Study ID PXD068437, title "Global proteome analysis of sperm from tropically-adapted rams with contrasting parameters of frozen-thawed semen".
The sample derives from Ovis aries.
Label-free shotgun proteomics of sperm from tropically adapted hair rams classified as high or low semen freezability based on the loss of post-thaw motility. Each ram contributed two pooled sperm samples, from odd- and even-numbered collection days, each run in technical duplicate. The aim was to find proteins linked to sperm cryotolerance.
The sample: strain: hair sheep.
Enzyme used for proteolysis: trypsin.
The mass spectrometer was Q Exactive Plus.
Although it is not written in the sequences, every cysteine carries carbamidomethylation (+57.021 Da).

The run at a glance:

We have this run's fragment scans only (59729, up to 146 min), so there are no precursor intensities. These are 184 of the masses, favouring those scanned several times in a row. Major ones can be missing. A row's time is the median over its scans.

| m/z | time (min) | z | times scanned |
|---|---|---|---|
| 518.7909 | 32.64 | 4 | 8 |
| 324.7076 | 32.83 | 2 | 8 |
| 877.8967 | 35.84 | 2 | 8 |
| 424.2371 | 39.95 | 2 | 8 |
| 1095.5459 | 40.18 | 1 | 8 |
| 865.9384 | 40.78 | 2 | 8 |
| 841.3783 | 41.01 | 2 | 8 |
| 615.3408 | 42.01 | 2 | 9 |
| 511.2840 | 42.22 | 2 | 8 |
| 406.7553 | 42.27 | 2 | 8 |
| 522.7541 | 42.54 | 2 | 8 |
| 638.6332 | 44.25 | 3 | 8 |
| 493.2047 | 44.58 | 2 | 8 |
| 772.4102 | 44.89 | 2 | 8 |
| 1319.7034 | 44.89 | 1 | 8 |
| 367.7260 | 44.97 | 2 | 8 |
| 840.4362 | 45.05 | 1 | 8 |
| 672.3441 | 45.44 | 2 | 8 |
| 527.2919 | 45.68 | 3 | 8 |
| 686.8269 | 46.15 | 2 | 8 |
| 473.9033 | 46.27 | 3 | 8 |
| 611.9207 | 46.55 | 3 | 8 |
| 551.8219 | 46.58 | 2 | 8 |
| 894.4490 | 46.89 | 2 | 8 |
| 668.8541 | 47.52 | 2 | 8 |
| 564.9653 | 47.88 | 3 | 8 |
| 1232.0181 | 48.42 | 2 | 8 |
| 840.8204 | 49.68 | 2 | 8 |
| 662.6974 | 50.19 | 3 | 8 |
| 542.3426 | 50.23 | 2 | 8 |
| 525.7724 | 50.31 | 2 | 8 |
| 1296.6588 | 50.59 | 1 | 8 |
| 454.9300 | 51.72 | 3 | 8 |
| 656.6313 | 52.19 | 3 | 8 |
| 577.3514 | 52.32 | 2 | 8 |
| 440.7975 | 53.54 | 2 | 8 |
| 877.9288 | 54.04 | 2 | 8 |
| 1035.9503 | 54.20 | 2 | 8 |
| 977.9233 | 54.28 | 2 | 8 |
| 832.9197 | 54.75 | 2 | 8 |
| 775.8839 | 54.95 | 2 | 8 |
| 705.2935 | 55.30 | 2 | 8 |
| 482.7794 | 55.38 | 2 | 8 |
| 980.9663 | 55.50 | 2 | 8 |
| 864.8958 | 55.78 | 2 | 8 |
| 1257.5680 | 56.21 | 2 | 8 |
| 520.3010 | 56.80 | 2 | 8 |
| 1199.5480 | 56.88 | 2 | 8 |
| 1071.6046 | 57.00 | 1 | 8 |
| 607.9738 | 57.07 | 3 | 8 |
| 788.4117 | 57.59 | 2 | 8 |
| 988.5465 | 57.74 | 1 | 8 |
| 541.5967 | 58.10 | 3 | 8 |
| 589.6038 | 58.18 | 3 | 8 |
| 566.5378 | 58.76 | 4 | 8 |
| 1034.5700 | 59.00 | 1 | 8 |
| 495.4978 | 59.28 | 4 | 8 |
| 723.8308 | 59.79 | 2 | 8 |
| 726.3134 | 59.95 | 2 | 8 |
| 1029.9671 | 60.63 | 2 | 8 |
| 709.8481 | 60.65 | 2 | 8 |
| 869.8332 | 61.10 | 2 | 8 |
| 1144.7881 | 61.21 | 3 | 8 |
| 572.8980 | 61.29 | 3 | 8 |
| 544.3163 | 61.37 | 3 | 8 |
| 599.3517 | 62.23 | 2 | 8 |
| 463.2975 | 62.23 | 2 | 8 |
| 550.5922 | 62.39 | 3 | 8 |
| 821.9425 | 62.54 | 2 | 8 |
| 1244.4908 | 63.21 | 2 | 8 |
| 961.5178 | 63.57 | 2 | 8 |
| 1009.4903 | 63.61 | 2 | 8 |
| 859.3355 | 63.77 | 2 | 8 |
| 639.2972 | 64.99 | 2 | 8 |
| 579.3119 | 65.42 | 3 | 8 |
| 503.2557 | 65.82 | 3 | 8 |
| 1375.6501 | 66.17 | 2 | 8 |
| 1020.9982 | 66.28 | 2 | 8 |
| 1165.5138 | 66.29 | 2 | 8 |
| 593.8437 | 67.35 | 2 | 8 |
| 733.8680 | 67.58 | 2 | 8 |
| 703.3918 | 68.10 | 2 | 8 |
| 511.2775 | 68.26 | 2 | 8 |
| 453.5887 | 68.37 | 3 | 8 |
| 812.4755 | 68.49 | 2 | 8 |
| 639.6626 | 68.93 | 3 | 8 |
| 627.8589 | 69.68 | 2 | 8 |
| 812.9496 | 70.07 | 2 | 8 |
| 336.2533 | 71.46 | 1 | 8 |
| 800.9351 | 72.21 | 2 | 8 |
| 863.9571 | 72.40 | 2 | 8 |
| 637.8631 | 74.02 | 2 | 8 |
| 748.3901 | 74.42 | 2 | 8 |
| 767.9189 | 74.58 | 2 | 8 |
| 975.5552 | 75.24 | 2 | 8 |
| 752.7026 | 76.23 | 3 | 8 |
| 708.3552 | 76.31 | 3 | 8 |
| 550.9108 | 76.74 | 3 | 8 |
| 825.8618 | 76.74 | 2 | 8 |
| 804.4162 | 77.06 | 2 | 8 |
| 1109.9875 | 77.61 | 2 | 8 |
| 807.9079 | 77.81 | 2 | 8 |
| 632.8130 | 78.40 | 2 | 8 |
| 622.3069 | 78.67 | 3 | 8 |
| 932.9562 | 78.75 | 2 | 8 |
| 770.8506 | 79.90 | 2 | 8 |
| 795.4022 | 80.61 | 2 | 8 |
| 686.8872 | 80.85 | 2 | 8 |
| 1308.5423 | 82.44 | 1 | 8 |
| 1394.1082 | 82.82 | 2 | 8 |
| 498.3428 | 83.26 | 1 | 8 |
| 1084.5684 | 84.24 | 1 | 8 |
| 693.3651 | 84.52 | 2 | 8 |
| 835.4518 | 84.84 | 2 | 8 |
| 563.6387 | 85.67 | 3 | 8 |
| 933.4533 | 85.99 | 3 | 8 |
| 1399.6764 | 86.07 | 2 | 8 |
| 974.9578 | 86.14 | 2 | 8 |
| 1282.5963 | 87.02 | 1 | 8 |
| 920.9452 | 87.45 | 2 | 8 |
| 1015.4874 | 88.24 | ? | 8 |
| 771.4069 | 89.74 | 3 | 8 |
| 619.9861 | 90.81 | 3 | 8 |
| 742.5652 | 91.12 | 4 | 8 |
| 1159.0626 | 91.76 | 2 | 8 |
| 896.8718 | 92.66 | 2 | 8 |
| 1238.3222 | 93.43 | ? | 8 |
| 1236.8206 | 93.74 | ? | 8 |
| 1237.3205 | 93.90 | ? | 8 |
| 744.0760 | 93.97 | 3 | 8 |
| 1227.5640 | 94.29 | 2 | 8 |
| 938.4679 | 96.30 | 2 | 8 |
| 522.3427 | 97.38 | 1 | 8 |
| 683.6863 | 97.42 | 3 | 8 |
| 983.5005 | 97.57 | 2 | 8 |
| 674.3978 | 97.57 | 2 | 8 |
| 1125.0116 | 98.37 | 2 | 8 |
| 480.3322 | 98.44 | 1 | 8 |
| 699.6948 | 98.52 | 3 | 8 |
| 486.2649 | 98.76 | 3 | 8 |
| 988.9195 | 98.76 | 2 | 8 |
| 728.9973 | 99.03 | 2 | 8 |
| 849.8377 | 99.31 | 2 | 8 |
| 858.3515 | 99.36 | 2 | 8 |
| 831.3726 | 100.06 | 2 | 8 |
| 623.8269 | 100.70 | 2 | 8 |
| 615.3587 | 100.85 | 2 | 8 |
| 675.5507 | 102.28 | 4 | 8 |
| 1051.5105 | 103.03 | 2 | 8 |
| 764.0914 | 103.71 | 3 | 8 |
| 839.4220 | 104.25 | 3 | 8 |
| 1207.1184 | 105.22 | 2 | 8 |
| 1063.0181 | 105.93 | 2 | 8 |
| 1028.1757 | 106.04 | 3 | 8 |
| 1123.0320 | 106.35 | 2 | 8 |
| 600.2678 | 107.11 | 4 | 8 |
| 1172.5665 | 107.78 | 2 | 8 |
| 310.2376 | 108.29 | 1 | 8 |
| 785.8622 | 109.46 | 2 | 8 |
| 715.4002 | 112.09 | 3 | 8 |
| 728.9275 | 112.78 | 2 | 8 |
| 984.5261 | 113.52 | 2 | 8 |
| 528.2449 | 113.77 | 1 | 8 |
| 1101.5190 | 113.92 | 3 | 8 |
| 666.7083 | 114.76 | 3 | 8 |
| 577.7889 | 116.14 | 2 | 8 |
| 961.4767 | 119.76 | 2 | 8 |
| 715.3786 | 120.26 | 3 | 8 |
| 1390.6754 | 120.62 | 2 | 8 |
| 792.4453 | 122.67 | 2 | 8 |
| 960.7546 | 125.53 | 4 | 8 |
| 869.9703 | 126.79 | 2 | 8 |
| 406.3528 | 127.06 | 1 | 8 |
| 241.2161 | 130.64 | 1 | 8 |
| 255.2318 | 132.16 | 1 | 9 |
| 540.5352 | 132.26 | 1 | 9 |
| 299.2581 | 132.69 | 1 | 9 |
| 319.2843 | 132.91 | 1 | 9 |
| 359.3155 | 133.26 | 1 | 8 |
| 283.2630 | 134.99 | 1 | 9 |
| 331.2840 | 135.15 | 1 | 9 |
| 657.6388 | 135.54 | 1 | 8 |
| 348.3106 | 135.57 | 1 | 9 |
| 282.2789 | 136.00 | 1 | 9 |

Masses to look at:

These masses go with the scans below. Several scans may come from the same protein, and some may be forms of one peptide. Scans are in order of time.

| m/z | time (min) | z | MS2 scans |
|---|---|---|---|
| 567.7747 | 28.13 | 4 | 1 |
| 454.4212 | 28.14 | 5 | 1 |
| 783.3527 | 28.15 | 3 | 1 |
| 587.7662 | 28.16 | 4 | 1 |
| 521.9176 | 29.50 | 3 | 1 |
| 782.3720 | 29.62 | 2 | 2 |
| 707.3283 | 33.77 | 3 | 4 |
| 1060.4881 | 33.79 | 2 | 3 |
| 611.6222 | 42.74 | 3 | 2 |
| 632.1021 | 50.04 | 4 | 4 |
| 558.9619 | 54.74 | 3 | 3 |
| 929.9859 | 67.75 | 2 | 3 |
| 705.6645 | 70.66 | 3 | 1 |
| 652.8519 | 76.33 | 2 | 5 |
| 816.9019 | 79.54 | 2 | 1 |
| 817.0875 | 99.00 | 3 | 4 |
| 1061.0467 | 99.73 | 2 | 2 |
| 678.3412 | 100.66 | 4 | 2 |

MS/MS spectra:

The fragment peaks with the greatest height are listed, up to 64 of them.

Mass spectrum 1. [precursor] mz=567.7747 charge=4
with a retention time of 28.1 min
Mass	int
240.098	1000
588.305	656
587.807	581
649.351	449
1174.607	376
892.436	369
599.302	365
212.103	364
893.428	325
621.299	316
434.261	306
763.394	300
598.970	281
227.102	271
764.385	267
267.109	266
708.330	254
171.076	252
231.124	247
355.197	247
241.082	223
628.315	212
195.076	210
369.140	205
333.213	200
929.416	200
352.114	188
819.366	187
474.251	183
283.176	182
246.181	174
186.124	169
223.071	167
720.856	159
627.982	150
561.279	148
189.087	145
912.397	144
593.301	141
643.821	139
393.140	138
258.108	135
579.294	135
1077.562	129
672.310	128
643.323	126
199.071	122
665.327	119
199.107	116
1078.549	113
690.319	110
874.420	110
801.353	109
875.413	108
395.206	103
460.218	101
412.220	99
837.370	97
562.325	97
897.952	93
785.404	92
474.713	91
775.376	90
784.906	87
Best candidate: EQESPEKHEPGKENSQTSVK (99%)
Protein: Sperm autoantigenic protein 17 (SPA17, A0AC11E8E3)
Ion assignments: 240.098 [b2-H2O], 588.305 [y11++ isotope], 587.807 [y11++], 649.351 [y6], 1174.607 [y11], 892.436 [y8], 599.302 [y16+++ isotope], 621.299 [internal PEKHE], 434.261 [y4], 763.394 [y7], 598.970 [y16+++], 227.102 [internal PE], 267.109 [internal HE], 171.076 [internal TS-H2O], 355.197 [internal PEK], 241.082 [b2-NH3], 628.315 [y17+++ isotope], 369.140 [b3-H2O], 333.213 [y3], 283.176 [internal PGK], 246.181 [y2], 186.124 [internal GK], 720.856 [y13++], 627.982 [y17+++], 189.087 [internal TS], 643.821 [y12-H2O++ isotope], 258.108 [b2], 579.294 [y11-NH3++], 1077.562 [y10], 643.323 [y12-H2O++], 199.107 [internal PE-CO], 874.420 [y8-H2O], 875.413 [y8-NH3], 395.206 [internal EKH], 412.220 [internal EPGK], 562.325 [y5], 897.952 [y16++], 785.404 [y14++ isotope], 784.906 [y14++]

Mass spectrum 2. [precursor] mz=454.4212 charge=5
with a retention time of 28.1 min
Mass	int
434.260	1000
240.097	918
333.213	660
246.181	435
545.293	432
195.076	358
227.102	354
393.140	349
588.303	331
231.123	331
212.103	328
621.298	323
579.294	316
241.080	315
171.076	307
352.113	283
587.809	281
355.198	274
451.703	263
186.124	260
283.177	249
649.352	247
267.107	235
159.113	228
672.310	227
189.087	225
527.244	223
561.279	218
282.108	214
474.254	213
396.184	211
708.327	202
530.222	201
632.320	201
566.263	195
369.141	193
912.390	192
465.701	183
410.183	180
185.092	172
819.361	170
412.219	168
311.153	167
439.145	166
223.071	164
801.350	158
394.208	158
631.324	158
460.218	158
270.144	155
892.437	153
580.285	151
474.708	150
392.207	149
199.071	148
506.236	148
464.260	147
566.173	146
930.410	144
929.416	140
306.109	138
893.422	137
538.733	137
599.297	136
The same neutral mass as scan 1, at another charge and at about the same time. The peaks in common include scan 1's y2, y3, y4, y6, y8 and y11++.
Best candidate: EQESPEKHEPGKENSQTSVK (90%)
Protein: Sperm autoantigenic protein 17 (SPA17, A0AC11E8E3)
Ion assignments: 434.260 [y4], 240.097 [b2-H2O], 333.213 [y3], 246.181 [y2], 545.293 [y5-NH3], 621.298 [internal PEKHE], 579.294 [y11-NH3++], 241.080 [b2-NH3], 587.809 [y11++], 355.198 [internal PEK], 283.177 [internal PGK], 649.352 [y6], 632.320 [y6-NH3], 369.141 [b3-H2O], 412.219 [internal EPGK], 892.437 [y8], 474.708 [b8-NH3++], 392.207 [y11+++], 538.733 [b9-H2O++]

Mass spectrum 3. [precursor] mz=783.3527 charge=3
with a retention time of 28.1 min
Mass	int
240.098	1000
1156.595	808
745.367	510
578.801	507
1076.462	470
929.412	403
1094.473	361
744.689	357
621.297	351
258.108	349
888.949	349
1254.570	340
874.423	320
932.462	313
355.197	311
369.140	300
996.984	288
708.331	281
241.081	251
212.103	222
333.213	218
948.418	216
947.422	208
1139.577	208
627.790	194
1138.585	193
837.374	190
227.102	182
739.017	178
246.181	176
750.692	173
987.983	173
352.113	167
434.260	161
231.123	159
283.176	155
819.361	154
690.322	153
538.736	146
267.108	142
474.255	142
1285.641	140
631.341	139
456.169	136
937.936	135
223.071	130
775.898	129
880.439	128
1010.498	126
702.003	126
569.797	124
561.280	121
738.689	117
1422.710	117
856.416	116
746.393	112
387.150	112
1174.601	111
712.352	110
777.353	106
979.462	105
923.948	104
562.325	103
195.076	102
Against scan 1, this peptide measures about 79.97 Da heavier. Shared peaks include that scan's b2, y2, y3 and y4. Shifted by that mass, divided by the ion's charge: that scan's y11 to 1254.570, y11++ to 627.790, y16++ to 937.936.
Best candidate: EQESPEKHEPGKENS(ph)QTSVK (98%)
Protein: Sperm autoantigenic protein 17 (SPA17, A0AC11E8E3)
Ion assignments: 240.098 [b2-H2O], 1156.595 [y11-H3PO4], 578.801 [y11-H3PO4++], 1076.462 [b9-H2O], 1094.473 [b9], 621.297 [internal PEKHE], 258.108 [b2], 888.949 [y16-H3PO4++], 1254.570 [y11], 874.423 [y8-H3PO4], 932.462 [y17-H3PO4++], 355.197 [internal PEK], 369.140 [b3-H2O], 996.984 [y18-H3PO4++], 241.081 [b2-NH3], 333.213 [y3], 948.418 [b8-H2O isotope], 947.422 [b8-H2O], 627.790 [y11++], 227.102 [internal PE], 246.181 [y2], 750.692 [p-H3PO4+++], 434.260 [y4], 283.176 [internal PGK], 538.736 [b9-H2O++], 267.108 [internal HE], 1285.641 [y12-H3PO4], 631.341 [y6-H3PO4], 456.169 [b4-H2O], 937.936 [y16++], 775.898 [y14-H3PO4++], 387.150 [b3], 777.353 [p-H2O+++]

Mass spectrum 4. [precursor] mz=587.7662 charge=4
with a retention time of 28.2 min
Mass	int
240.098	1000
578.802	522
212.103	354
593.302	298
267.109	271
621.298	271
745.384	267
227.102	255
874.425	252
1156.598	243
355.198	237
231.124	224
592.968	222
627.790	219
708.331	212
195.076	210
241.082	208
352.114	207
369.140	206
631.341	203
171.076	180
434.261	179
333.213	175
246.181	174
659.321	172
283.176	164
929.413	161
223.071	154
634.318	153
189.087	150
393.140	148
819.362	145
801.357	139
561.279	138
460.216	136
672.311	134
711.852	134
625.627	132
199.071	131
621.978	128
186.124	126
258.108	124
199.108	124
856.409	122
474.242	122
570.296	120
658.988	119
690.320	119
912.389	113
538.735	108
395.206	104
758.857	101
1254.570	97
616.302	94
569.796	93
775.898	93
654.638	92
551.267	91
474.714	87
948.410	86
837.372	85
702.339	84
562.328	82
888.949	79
The same neutral mass as scan 3, at another charge and at about the same time. Recurring here: that scan's b2, y2, y3, y4, y11 and y11++.
Best candidate: EQESPEKHEPGKENS(ph)QTSVK (98%)
Protein: Sperm autoantigenic protein 17 (SPA17, A0AC11E8E3)
Ion assignments: 240.098 [b2-H2O], 578.802 [y11-H3PO4++], 267.109 [internal HE], 621.298 [internal PEKHE], 745.384 [y7-H3PO4], 227.102 [internal PE], 874.425 [y8-H3PO4], 1156.598 [y11-H3PO4], 355.198 [internal PEK], 627.790 [y11++], 241.082 [b2-NH3], 369.140 [b3-H2O], 631.341 [y6-H3PO4], 171.076 [internal TS-H2O], 434.261 [y4], 333.213 [y3], 246.181 [y2], 283.176 [internal PGK], 189.087 [internal TS], 801.357 [b14-H2O++], 711.852 [y13-H3PO4++], 625.627 [y16+++], 186.124 [internal GK], 258.108 [b2], 199.108 [internal PE-CO], 538.735 [b9-H2O++], 395.206 [internal EKH], 1254.570 [y11], 775.898 [y14-H3PO4++], 654.638 [y17+++], 948.410 [b8-NH3], 888.949 [y16-H3PO4++]

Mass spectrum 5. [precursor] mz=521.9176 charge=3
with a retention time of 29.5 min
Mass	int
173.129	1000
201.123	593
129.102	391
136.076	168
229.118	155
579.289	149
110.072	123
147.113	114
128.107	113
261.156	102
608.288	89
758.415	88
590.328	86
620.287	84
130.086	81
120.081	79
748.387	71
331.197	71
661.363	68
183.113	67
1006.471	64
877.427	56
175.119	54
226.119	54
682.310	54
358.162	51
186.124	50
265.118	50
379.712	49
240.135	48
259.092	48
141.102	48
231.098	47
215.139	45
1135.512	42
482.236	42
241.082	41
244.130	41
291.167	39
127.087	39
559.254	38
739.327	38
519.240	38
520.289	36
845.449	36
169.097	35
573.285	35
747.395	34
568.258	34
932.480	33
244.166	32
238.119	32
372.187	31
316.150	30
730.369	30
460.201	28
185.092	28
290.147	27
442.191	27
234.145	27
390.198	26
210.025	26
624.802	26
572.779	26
Best candidate: SIDLEEEKTEENK (99%)
Protein: Sperm autoantigenic protein 17 (SPA17, A0AC11E8E3)
Ion assignments: 173.129 [a2], 201.123 [b2], 129.102 [y1-H2O], 229.118 [internal ID], 147.113 [y1], 261.156 [y2], 620.287 [y5], 130.086 [y1-NH3], 748.387 [y6], 183.113 [b2-H2O], 1006.471 [y8], 877.427 [y7], 682.310 [y11++], 358.162 [internal DLE], 259.092 [internal EE], 231.098 [internal TE], 1135.512 [y9], 241.082 [internal EE-H2O], 244.130 [y2-NH3], 559.254 [y9-H2O++], 519.240 [y4], 568.258 [y9++], 372.187 [y3-H2O], 316.150 [b3], 730.369 [y6-H2O], 390.198 [y3], 624.802 [y10++]

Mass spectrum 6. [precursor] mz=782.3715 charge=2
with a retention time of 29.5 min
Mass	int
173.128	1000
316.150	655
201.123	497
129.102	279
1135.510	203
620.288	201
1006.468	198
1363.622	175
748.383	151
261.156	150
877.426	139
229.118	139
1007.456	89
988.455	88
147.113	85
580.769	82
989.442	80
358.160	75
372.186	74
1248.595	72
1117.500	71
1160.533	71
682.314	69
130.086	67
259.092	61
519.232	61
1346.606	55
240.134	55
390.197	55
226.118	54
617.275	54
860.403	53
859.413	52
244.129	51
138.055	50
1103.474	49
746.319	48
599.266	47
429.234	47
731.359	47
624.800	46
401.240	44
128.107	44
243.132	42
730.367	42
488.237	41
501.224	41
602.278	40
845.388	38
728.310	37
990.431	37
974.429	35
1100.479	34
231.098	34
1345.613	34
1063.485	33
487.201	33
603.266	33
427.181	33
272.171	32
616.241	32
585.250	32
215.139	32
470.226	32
The same neutral mass as scan 5, at another charge and at about the same time. Recurring here: that scan's y3, y5, y6, y7, y8, y9, y10++ and y11++.
Best candidate: SIDLEEEKTEENK (99%)
Protein: Sperm autoantigenic protein 17 (SPA17, A0AC11E8E3)
Ion assignments: 173.128 [a2], 316.150 [b3], 201.123 [b2], 129.102 [y1-H2O], 1135.510 [y9], 620.288 [y5], 1006.468 [y8], 1363.622 [y11], 748.383 [y6], 261.156 [y2], 877.426 [y7], 229.118 [internal ID], 988.455 [y8-H2O], 147.113 [y1], 989.442 [y8-NH3], 358.160 [internal DLE], 372.186 [y3-H2O], 1248.595 [y10], 1117.500 [y9-H2O], 682.314 [y11++], 130.086 [y1-NH3], 259.092 [internal EE], 1346.606 [y11-NH3], 390.197 [y3], 860.403 [y7-NH3], 859.413 [y7-H2O], 244.129 [y2-NH3], 429.234 [b4], 731.359 [y6-NH3], 624.800 [y10++], 401.240 [a4], 243.132 [internal LE], 730.367 [y6-H2O], 488.237 [internal EEKT], 602.278 [y5-H2O], 231.098 [internal TE], 1345.613 [y11-H2O], 487.201 [internal DLEE], 603.266 [y5-NH3], 215.139 [internal LE-CO]

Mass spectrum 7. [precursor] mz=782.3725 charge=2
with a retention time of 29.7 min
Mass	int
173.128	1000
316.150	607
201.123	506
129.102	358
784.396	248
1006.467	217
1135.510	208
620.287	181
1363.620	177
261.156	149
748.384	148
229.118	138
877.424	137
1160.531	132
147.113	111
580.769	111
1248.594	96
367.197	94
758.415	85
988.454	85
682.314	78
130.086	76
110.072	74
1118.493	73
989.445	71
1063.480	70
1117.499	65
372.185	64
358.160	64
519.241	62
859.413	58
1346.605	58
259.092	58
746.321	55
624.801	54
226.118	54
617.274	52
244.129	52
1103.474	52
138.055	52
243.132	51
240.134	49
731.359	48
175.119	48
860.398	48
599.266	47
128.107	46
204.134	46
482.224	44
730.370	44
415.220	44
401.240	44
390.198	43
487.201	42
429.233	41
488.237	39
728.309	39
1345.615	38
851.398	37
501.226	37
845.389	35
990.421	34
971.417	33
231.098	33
Same neutral mass as scan 5, in a different charge state and at about the same time. Shared peaks include scan 5's y4, y5, y6, y7, y8, y9, y10++ and y11++.
Best candidate: SIDLEEEKTEENK (99%)
Protein: Sperm autoantigenic protein 17 (SPA17, A0AC11E8E3)
Ion assignments: 173.128 [a2], 316.150 [b3], 201.123 [b2], 129.102 [y1-H2O], 1006.467 [y8], 1135.510 [y9], 620.287 [y5], 1363.620 [y11], 261.156 [y2], 748.384 [y6], 229.118 [internal ID], 877.424 [y7], 147.113 [y1], 1248.594 [y10], 988.454 [y8-H2O], 682.314 [y11++], 130.086 [y1-NH3], 1118.493 [y9-NH3], 989.445 [y8-NH3], 1117.499 [y9-H2O], 372.185 [y3-H2O], 358.160 [internal DLE], 519.241 [y4], 859.413 [y7-H2O], 1346.605 [y11-NH3], 259.092 [internal EE], 624.801 [y10++], 244.129 [y2-NH3], 243.132 [internal LE], 731.359 [y6-NH3], 860.398 [y7-NH3], 730.370 [y6-H2O], 401.240 [a4], 390.198 [y3], 487.201 [internal DLEE], 429.233 [b4], 488.237 [internal EEKT], 1345.615 [y11-H2O], 501.226 [y4-H2O], 231.098 [internal TE]

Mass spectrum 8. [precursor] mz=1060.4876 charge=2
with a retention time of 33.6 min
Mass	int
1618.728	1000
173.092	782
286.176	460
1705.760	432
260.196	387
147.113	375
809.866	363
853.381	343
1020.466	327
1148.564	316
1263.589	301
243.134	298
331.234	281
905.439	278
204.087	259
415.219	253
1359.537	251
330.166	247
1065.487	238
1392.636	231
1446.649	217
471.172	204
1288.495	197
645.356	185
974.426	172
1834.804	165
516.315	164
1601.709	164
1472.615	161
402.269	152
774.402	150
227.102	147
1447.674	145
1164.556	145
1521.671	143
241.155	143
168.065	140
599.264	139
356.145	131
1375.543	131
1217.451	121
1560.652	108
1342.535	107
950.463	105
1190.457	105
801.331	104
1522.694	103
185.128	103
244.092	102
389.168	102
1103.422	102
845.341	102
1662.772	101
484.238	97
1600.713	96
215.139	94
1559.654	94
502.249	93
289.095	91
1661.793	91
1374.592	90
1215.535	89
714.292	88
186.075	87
Best candidate: TALESPEEDKDMEENAALK (99%)
Protein: Sperm autoantigenic protein 17 (SPA17, A0AC11E8E3)
Ion assignments: 1618.728 [y14], 173.092 [b2], 286.176 [b3], 1705.760 [y15], 260.196 [y2], 147.113 [y1], 809.866 [y14++], 853.381 [y15++], 1020.466 [y9], 1148.564 [y10], 1263.589 [y11], 243.134 [internal LE], 331.234 [y3], 905.439 [y8], 415.219 [b4], 330.166 [internal LES], 1392.636 [y12], 471.172 [internal PEED], 645.356 [y6], 1834.804 [y16], 516.315 [y5], 1601.709 [y14-NH3], 402.269 [y4], 774.402 [y7], 227.102 [internal PE], 1521.671 [y13], 599.264 [b11-H2O++], 356.145 [internal PEE], 185.128 [internal AL], 244.092 [internal EN], 484.238 [b5-H2O], 1600.713 [y14-H2O], 215.139 [internal LE-CO], 502.249 [b5], 1215.535 [b11], 714.292 [internal PEEDKD]

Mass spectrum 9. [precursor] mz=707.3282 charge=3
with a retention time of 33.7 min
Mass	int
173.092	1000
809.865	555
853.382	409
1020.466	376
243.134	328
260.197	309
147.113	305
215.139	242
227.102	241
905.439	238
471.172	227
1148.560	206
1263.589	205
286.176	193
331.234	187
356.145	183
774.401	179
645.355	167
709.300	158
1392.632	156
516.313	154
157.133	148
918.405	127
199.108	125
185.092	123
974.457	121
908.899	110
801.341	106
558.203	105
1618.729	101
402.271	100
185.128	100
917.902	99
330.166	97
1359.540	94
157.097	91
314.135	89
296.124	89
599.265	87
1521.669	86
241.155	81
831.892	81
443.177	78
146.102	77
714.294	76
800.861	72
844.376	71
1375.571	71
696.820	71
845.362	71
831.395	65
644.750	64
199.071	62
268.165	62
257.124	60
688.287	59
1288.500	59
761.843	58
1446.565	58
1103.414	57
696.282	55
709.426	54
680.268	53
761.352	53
The same neutral mass as scan 8, at another charge and at about the same time. Recurring here: scan 8's y9, y10, y11, y12, y13, y14, y14++ and y15++.
Best candidate: TALESPEEDKDMEENAALK (99%)
Protein: Sperm autoantigenic protein 17 (SPA17, A0AC11E8E3)
Ion assignments: 173.092 [b2], 809.865 [y14++], 853.382 [y15++], 1020.466 [y9], 243.134 [internal LE], 260.197 [y2], 147.113 [y1], 215.139 [internal LE-CO], 227.102 [internal PE], 905.439 [y8], 471.172 [internal PEED], 1148.560 [y10], 1263.589 [y11], 286.176 [b3], 331.234 [y3], 356.145 [internal PEE], 774.401 [y7], 645.355 [y6], 1392.632 [y12], 516.313 [y5], 157.133 [internal AL-CO], 918.405 [y16++ isotope], 199.108 [internal PE-CO], 185.092 [internal SP], 908.899 [y16-H2O++], 1618.729 [y14], 402.271 [y4], 185.128 [internal AL], 917.902 [y16++], 330.166 [internal LES], 157.097 [internal SP-CO], 314.135 [internal ESP], 296.124 [internal ESP-H2O], 599.265 [b11-H2O++], 1521.669 [y13], 443.177 [internal ESPE], 714.294 [internal PEEDKD], 800.861 [y14-H2O++], 844.376 [y15-H2O++], 696.820 [y12++], 268.165 [b3-H2O], 257.124 [internal NAA]

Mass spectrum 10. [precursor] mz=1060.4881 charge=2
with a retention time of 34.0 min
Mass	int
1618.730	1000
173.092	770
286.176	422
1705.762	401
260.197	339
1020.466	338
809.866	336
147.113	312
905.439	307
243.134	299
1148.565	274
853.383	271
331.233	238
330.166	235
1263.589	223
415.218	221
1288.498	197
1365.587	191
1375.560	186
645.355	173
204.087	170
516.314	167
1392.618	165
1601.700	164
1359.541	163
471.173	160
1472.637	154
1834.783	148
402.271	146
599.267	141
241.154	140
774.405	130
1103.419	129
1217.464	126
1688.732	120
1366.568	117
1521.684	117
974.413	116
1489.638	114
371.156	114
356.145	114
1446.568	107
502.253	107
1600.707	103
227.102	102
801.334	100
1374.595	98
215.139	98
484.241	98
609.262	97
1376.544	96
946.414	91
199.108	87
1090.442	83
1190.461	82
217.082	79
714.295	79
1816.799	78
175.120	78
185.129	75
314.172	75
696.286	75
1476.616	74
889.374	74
The same precursor as scan 8 and at about the same time. Recurring here: scan 8's y9, y10, y11, y13, y14, y14++, y15 and y15++.
Best candidate: TALESPEEDKDMEENAALK (99%)
Protein: Sperm autoantigenic protein 17 (SPA17, A0AC11E8E3)
Ion assignments: 1618.730 [y14], 173.092 [b2], 286.176 [b3], 1705.762 [y15], 260.197 [y2], 1020.466 [y9], 809.866 [y14++], 147.113 [y1], 905.439 [y8], 243.134 [internal LE], 1148.565 [y10], 853.383 [y15++], 331.233 [y3], 330.166 [internal LES], 1263.589 [y11], 415.218 [b4], 645.355 [y6], 516.314 [y5], 1601.700 [y14-NH3], 471.173 [internal PEED], 402.271 [y4], 599.267 [b11-H2O++], 774.405 [y7], 1688.732 [y15-NH3], 1521.684 [y13], 356.145 [internal PEE], 502.253 [b5], 1600.707 [y14-H2O], 227.102 [internal PE], 215.139 [internal LE-CO], 484.241 [b5-H2O], 199.108 [internal PE-CO], 217.082 [internal ES], 714.295 [internal PEEDKD], 1816.799 [y16-H2O], 185.129 [internal AL], 314.172 [internal ALE]

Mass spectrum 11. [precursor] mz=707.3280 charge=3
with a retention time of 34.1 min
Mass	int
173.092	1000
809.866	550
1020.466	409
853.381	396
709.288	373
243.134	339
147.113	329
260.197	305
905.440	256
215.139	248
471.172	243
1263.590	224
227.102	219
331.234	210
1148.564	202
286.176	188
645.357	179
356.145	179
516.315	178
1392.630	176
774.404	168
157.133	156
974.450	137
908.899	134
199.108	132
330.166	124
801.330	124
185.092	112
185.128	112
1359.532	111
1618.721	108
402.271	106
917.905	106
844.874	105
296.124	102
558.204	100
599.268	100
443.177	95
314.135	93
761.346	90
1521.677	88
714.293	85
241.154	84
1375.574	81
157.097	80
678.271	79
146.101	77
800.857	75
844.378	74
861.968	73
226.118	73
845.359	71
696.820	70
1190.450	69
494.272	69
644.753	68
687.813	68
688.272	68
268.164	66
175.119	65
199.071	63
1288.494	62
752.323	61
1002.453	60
Same neutral mass as scan 10, at another charge and at about the same time. Recurring here: scan 10's y8, y9, y10, y11, y13, y14, y14++ and y15++.
Best candidate: TALESPEEDKDMEENAALK (99%)
Protein: Sperm autoantigenic protein 17 (SPA17, A0AC11E8E3)
Ion assignments: 173.092 [b2], 809.866 [y14++], 1020.466 [y9], 853.381 [y15++], 243.134 [internal LE], 147.113 [y1], 260.197 [y2], 905.440 [y8], 215.139 [internal LE-CO], 471.172 [internal PEED], 1263.590 [y11], 227.102 [internal PE], 331.234 [y3], 1148.564 [y10], 286.176 [b3], 645.357 [y6], 356.145 [internal PEE], 516.315 [y5], 1392.630 [y12], 774.404 [y7], 157.133 [internal AL-CO], 974.450 [y17++], 908.899 [y16-H2O++], 199.108 [internal PE-CO], 330.166 [internal LES], 185.092 [internal SP], 185.128 [internal AL], 1618.721 [y14], 402.271 [y4], 917.905 [y16++], 844.874 [y15-NH3++], 296.124 [internal ESP-H2O], 599.268 [b11-H2O++], 443.177 [internal ESPE], 314.135 [internal ESP], 761.346 [y13++], 1521.677 [y13], 714.293 [internal PEEDKD], 157.097 [internal SP-CO], 800.857 [y14-H2O++], 844.378 [y15-H2O++], 696.820 [y12++], 687.813 [y12-H2O++], 268.164 [b3-H2O], 1002.453 [y9-H2O]

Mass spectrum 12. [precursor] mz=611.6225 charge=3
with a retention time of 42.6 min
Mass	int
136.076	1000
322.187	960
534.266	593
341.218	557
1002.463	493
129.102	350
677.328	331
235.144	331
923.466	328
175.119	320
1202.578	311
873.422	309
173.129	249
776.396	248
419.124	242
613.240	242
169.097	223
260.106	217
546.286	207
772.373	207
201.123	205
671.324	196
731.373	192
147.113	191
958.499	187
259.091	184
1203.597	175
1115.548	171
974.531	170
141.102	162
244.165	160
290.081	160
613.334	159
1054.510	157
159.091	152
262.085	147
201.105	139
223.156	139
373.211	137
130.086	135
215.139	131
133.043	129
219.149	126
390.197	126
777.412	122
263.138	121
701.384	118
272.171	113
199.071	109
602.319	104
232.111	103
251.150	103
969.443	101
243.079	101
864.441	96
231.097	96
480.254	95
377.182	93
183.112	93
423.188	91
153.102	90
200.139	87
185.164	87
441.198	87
Best candidate: VCEELSIETTHPDFR (99%)
Protein: Dynein axonemal heavy chain 7 (DNAH7, A0AC11ES52)
Ion assignments: 322.187 [y2], 534.266 [y4], 1002.463 [y8], 175.119 [y1], 1202.578 [y10], 873.422 [y7], 419.124 [internal CEE], 260.106 [b2], 772.373 [y6], 671.324 [y5], 1115.548 [y9], 133.043 [immonium C(cam)], 232.111 [a2]
Probably co-isolated: VYNIEFNPPK/2 at m/z 610.82, with 147.113 [y1], 244.165 [y2], 263.138 [b2], 341.218 [y3], 377.182 [b3], 731.373 [y6], 958.499 [y8]

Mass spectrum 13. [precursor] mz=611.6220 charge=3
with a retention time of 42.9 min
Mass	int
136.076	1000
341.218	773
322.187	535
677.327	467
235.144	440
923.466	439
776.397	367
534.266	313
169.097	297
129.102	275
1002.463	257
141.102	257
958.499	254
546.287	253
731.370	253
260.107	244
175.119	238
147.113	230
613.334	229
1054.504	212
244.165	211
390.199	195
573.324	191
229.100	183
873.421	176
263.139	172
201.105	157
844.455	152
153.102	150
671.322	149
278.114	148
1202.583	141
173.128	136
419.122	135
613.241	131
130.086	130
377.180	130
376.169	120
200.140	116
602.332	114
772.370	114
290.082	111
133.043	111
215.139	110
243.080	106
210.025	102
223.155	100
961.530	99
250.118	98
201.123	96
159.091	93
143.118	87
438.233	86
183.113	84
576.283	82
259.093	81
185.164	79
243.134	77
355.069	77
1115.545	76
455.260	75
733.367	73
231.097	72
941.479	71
The same precursor as scan 12 and at about the same time. The peaks in common include that scan's y2, y4, y5, y6, y7, y8, y9 and y10.
Best candidate: VCEELSIETTHPDFR (99%)
Protein: Dynein axonemal heavy chain 7 (DNAH7, A0AC11ES52)
Ion assignments: 322.187 [y2], 534.266 [y4], 1002.463 [y8], 260.107 [b2], 175.119 [y1], 873.421 [y7], 671.322 [y5], 1202.583 [y10], 772.370 [y6], 133.043 [immonium C(cam)], 1115.545 [y9]
Probably co-isolated: VYNIEFNPPK/2 at m/z 610.82, with 147.113 [y1], 244.165 [y2], 263.139 [b2], 341.218 [y3], 377.180 [b3], 455.260 [y4], 602.332 [y5], 731.370 [y6], 844.455 [y7], 958.499 [y8]

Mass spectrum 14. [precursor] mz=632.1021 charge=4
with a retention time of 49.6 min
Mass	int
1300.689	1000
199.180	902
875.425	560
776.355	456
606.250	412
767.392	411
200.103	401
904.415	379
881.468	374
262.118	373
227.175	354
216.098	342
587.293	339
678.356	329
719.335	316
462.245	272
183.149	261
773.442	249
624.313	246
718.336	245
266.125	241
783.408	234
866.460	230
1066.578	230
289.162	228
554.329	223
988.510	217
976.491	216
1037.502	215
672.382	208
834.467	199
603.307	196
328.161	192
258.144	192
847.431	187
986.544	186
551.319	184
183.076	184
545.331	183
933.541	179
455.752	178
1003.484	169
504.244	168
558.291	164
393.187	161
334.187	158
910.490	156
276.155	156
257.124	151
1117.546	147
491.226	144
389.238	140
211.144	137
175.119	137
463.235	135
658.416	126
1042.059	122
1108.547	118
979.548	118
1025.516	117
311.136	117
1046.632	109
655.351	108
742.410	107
Best candidate: LLAQQPLPVHQPHSLVSEGFTVK (90%)
Protein: Uncharacterized protein (A0AC11CXN7)
Ion assignments: 1300.689 [y12], 199.180 [a2], 767.392 [y7], 881.468 [y16++], 227.175 [b2], 462.245 [internal PVHQ], 783.408 [y14++], 866.460 [y8], 1066.578 [y10], 554.329 [b5], 672.382 [internal PLPVHQ], 328.161 [internal AQQ], 986.544 [y18++], 551.319 [y5], 334.187 [internal PVH], 1042.059 [y19-NH3++], 979.548 [y9]

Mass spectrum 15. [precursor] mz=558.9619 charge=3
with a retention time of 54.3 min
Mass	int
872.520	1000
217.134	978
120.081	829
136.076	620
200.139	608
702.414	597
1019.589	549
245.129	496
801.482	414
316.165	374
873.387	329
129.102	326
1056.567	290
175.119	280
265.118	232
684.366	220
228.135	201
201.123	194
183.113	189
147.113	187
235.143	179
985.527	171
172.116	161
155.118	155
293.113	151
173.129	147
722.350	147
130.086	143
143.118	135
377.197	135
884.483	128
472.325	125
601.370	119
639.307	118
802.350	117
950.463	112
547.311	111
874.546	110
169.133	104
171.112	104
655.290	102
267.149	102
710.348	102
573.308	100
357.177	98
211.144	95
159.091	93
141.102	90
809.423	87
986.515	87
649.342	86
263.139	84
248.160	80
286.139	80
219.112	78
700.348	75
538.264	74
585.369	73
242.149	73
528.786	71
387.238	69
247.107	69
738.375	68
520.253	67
Best candidate: NLEYVATSIHEAVTK (99%)
Protein: Glutamic-oxaloacetic transaminase 1 (GOT1, A0AC11CHE6)
Ion assignments: 136.076 [immonium Y], 200.139 [a2], 129.102 [y1-H2O], 1056.567 [y10], 684.366 [y6], 228.135 [b2], 201.123 [y4-NH3++], 147.113 [y1], 985.527 [y9], 130.086 [y1-NH3], 884.483 [y8], 547.311 [y5], 357.177 [b3], 248.160 [y2], 528.786 [y10++]

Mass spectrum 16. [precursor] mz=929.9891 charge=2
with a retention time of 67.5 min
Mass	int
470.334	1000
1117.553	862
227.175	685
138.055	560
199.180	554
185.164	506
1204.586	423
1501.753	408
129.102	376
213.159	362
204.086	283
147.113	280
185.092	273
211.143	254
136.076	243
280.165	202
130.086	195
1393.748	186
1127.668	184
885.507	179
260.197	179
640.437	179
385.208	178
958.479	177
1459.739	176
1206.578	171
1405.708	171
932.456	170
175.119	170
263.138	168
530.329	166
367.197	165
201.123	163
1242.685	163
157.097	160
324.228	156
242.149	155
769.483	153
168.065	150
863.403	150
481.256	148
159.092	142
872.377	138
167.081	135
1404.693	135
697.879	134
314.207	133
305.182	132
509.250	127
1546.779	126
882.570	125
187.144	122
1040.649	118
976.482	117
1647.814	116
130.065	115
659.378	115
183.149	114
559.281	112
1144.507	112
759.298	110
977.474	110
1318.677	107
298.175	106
Best candidate: ILMPSLSPTMEEGNIVK (98%)
Protein: Dihydrolipoamide acetyltransferase component of pyruvate dehydrogenase complex (JEQ12_006458, A0A835ZU63)
Ion assignments: 1117.553 [y10], 227.175 [b2], 199.180 [a2], 1204.586 [y11], 1501.753 [y14], 129.102 [y1-H2O], 147.113 [y1], 280.165 [internal PSL-H2O], 130.086 [y1-NH3], 385.208 [internal PSLS], 1405.708 [y13 isotope], 530.329 [y5], 1404.693 [y13], 559.281 [y10++], 298.175 [internal PSL]
Probably co-isolated: VLTSGCDSSALEGLPLIK/2 at m/z 930.49, with 213.159 [b2], 260.197 [y2], 314.207 [b3], 470.334 [y4], 640.437 [y6], 769.483 [y7], 882.570 [y8], 1127.668 [y11], 1242.685 [y12], 1459.739 [y14], 1546.779 [y15], 1647.814 [y16]

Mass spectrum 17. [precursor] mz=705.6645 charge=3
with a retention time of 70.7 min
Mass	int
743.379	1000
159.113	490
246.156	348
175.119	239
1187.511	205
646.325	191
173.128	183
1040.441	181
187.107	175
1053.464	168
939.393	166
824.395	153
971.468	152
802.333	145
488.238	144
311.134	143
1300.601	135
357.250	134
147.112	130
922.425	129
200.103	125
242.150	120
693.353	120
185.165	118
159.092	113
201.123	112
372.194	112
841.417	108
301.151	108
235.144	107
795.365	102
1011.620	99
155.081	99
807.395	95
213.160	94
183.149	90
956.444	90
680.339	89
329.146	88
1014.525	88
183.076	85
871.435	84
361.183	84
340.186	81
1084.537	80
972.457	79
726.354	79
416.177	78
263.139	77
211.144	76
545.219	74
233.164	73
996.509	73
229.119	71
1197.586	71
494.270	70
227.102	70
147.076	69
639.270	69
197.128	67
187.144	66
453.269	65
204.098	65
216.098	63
Best candidate: SVIGDSQQLFTHYYDDAR (99%)
Protein: Long-chain-fatty-acid--CoA ligase (JEQ12_016542, A0A836A3H8)
Ion assignments: 159.113 [a2], 246.156 [y2], 175.119 [y1], 1187.511 [y9], 1040.441 [y8], 187.107 [b2], 939.393 [y7], 802.333 [y6], 311.134 [y5-H2O++], 1300.601 [y10], 361.183 [y3], 639.270 [y5]

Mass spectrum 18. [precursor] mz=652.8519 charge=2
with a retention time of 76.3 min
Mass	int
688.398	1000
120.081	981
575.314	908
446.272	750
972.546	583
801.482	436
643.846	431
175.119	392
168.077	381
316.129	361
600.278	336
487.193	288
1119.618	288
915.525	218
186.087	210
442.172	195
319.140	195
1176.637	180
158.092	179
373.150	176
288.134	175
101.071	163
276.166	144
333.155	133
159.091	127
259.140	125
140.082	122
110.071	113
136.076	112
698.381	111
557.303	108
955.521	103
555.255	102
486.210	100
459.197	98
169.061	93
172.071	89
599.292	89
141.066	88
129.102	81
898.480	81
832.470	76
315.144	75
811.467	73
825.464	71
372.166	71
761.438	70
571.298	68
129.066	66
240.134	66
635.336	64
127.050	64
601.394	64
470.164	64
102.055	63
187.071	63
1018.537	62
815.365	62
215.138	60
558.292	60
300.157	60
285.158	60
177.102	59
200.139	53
Best candidate: QGFGNLLEGLTR (99%)
Protein: Sperm autoantigenic protein 17 (SPA17, A0AC11E8E3)
Ion assignments: 688.398 [y6], 120.081 [immonium F], 575.314 [y5], 446.272 [y4], 972.546 [y9], 801.482 [y7], 643.846 [p-H2O++], 175.119 [y1], 168.077 [b2-H2O], 316.129 [b3-NH3], 600.278 [b6-NH3], 487.193 [b5-NH3], 1119.618 [y10], 915.525 [y8], 186.087 [b2], 319.140 [internal FGN], 1176.637 [y11], 158.092 [a2], 373.150 [b4-NH3], 101.071 [a1], 276.166 [y2], 333.155 [b3], 259.140 [y2-NH3], 557.303 [y5-H2O], 955.521 [y9-NH3], 486.210 [b5-H2O], 169.061 [b2-NH3], 172.071 [internal GN], 599.292 [b6-H2O], 315.144 [b3-H2O], 372.166 [b4-H2O], 102.055 [immonium E], 187.071 [internal EG], 215.138 [internal LT], 558.292 [y5-NH3], 300.157 [internal LEG], 285.158 [internal GNL]

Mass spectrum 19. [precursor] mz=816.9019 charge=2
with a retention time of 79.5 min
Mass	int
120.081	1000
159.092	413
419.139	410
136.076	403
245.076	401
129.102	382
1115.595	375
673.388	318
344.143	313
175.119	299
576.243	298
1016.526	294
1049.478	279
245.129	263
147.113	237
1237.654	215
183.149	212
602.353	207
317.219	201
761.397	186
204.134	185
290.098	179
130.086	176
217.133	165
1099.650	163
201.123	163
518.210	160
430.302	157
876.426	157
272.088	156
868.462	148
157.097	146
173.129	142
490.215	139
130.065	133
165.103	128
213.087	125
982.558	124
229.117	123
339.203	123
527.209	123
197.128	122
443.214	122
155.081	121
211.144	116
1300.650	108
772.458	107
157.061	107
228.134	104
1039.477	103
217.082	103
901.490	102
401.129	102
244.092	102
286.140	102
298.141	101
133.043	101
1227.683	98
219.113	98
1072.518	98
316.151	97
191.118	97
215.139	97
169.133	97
Best candidate: SSDEVVDEVAGDILGK (99%)
Protein: Dynein axonemal heavy chain 7 (DNAH7, A0AC11ES52)
Ion assignments: 419.139 [b4], 129.102 [y1-H2O], 1115.595 [y11], 673.388 [y7], 344.143 [internal DEV], 1016.526 [y10], 147.113 [y1], 602.353 [y6], 317.219 [y3], 204.134 [y2], 290.098 [b3], 130.086 [y1-NH3], 518.210 [b5], 430.302 [y4], 272.088 [b3-H2O], 490.215 [a5], 443.214 [internal DEVV], 772.458 [y8], 157.061 [b2-H2O], 228.134 [internal VAG], 401.129 [b4-H2O], 244.092 [internal AGD], 286.140 [internal GDI]

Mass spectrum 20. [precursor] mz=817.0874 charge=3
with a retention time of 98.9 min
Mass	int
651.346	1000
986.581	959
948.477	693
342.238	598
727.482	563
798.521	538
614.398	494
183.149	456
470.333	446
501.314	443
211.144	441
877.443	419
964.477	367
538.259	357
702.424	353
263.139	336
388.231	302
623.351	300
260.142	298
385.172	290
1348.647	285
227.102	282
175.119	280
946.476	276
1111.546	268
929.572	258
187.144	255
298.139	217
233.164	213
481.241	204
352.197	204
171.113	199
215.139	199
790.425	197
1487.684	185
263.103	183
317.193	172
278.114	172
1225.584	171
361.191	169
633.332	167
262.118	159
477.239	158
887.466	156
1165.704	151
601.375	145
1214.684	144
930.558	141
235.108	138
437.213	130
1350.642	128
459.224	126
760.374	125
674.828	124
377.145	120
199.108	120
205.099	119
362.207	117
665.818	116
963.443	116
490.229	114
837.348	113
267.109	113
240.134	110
Best candidate: TLHEGLPEAYNFDFITMKPIL (99%)
Protein: Phospholipase B-like (JEQ12_014919, A0A6P3E3S7)
Ion assignments: 651.346 [b6], 948.477 [b9], 342.238 [y3], 470.333 [y4], 877.443 [b8], 538.259 [b5], 702.424 [y6], 623.351 [a6], 1111.546 [b10], 187.144 [a2], 298.139 [internal PEA], 481.241 [b4], 352.197 [b3], 215.139 [b2], 1487.684 [b13], 1225.584 [b11], 361.191 [internal TMK], 633.332 [b6-H2O], 601.375 [y5], 437.213 [internal LHEG], 377.145 [internal NFD], 362.207 [internal FIT]
Probably co-isolated: VANTPHAVSSPTADLGMALLLAAAR/3 at m/z 816.44, with 171.113 [b2], 175.119 [y1], 317.193 [y3], 388.231 [y4], 501.314 [y5], 614.398 [y6], 727.482 [y7], 790.425 [b8], 798.521 [y8], 964.477 [b10], 986.581 [y10], 1214.684 [y12], 1348.647 [b14]

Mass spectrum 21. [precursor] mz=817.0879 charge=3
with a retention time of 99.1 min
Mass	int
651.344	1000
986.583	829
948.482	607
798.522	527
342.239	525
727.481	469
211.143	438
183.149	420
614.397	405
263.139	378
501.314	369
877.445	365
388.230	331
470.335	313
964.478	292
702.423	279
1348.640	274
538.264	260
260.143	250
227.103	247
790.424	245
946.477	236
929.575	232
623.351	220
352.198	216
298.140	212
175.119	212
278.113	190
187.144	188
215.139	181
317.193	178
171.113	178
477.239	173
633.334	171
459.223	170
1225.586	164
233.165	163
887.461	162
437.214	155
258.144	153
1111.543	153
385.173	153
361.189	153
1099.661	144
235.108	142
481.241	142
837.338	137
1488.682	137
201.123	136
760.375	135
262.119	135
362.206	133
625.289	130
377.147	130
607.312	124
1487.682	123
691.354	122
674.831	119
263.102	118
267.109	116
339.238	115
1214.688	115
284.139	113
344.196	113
The same precursor as scan 20 and at about the same time. Shared peaks include that scan's b8, b9, b10, b11, b13, y3, y4 and y6.
Best candidate: TLHEGLPEAYNFDFITMKPIL (99%)
Protein: Phospholipase B-like (JEQ12_014919, A0A6P3E3S7)
Ion assignments: 651.344 [b6], 948.482 [b9], 342.239 [y3], 877.445 [b8], 470.335 [y4], 702.423 [y6], 538.264 [b5], 623.351 [a6], 352.198 [b3], 298.140 [internal PEA], 187.144 [a2], 215.139 [b2], 633.334 [b6-H2O], 1225.586 [b11], 437.214 [internal LHEG], 1111.543 [b10], 361.189 [internal TMK], 481.241 [b4], 1488.682 [b13 isotope], 362.206 [internal FIT], 377.147 [internal NFD], 1487.682 [b13], 339.238 [internal KPI], 344.196 [internal FIT-H2O]
Probably co-isolated: VANTPHAVSSPTADLGMALLLAAAR/3 at m/z 816.44, with 171.113 [b2], 175.119 [y1], 317.193 [y3], 388.230 [y4], 501.314 [y5], 614.397 [y6], 691.354 [b7], 727.481 [y7], 790.424 [b8], 798.522 [y8], 986.583 [y10], 1099.661 [y11], 1214.688 [y12]

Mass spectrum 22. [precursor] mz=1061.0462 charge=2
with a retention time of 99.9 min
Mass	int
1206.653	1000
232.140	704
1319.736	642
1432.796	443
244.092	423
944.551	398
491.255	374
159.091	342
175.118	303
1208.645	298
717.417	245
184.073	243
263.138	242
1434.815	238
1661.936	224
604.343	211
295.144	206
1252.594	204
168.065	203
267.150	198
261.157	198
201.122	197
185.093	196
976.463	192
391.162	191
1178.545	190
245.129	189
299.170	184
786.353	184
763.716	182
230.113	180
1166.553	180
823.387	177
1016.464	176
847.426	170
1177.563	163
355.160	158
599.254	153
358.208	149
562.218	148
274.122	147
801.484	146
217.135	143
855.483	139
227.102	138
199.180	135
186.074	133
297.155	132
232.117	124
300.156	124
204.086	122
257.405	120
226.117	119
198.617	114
Best candidate: DQSETQLLFDNILLTQSR (99%)
Protein: Dynein axonemal heavy chain 7 (DNAH7, A0AC11ES52)
Ion assignments: 1206.653 [y10], 1319.736 [y11], 1432.796 [y12], 244.092 [b2], 944.551 [y8], 491.255 [y4], 175.118 [y1], 717.417 [y6], 1661.936 [y14], 604.343 [y5], 245.129 [y2-NH3]

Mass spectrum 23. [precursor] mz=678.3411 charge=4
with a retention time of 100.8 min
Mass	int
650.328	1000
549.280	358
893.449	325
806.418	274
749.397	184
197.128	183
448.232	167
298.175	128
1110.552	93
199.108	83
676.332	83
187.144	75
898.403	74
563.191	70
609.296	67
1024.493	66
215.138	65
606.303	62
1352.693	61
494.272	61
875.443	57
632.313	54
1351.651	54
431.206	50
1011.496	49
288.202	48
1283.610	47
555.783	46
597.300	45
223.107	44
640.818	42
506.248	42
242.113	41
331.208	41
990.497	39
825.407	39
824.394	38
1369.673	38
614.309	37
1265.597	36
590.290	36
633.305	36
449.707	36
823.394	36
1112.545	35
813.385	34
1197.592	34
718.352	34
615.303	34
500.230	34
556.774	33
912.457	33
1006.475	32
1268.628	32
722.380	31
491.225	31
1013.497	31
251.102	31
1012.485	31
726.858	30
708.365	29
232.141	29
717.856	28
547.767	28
Best candidate: unidentified
Part of the spectrum fits: LTTPTYGDLNHLVSATMSGVTTCLR/4 at m/z 677.84, with 215.138 [b2], 288.202 [y2], 448.232 [y3], 549.280 [y4], 650.328 [y5], 749.397 [y6], 806.418 [y7], 893.449 [y8], 1024.493 [y9], 1283.610 [y12]

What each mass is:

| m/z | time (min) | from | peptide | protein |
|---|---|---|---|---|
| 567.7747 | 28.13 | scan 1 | EQESPEKHEPGKENSQTSVK | SPA17 |
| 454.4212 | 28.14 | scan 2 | EQESPEKHEPGKENSQTSVK | SPA17 |
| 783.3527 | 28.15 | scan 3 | EQESPEKHEPGKENS(ph)QTSVK | SPA17 |
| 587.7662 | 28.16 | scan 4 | EQESPEKHEPGKENS(ph)QTSVK | SPA17 |
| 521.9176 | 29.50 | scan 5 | SIDLEEEKTEENK | SPA17 |
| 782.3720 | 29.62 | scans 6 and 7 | SIDLEEEKTEENK | SPA17 |
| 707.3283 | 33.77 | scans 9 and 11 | TALESPEEDKDMEENAALK | SPA17 |
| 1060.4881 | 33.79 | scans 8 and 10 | TALESPEEDKDMEENAALK | SPA17 |
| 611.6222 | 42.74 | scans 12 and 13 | VCEELSIETTHPDFR | DNAH7 |
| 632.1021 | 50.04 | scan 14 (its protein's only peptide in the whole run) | LLAQQPLPVHQPHSLVSEGFTVK | Uncharacterized protein (A0AC11CXN7) (rests on one peptide) |
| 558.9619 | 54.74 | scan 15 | NLEYVATSIHEAVTK | GOT1 |
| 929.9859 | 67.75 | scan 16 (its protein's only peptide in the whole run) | ILMPSLSPTMEEGNIVK | Dihydrolipoamide acetyltransferase component of pyruvate dehydrogenase complex (A0A835ZU63) (rests on one peptide) |
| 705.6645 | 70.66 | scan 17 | SVIGDSQQLFTHYYDDAR | Long-chain-fatty-acid--CoA ligase (A0A836A3H8) |
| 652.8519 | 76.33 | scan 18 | QGFGNLLEGLTR | SPA17 |
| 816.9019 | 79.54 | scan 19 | SSDEVVDEVAGDILGK | DNAH7 |
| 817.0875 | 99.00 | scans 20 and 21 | TLHEGLPEAYNFDFITMKPIL | Phospholipase B-like (A0A6P3E3S7) |
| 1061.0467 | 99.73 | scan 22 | DQSETQLLFDNILLTQSR | DNAH7 |
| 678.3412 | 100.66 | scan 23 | unlabelled | - |

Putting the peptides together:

- Scans 1, 2, 3, 4, 5, 6, 7, 8, 9, 10, 11 and 18: 4 peptides of Sperm autoantigenic protein 17 (SPA17, A0AC11E8E3). These scans cover residues 14-25, 103-122, 125-143 and 162-174 of its 174 residues.
- Scans 12, 13, 19 and 22: 3 peptides of Dynein axonemal heavy chain 7 (DNAH7, A0AC11ES52). These scans cover residues 3503-3517, 3719-3736 and 3744-3759 of its 4024 residues.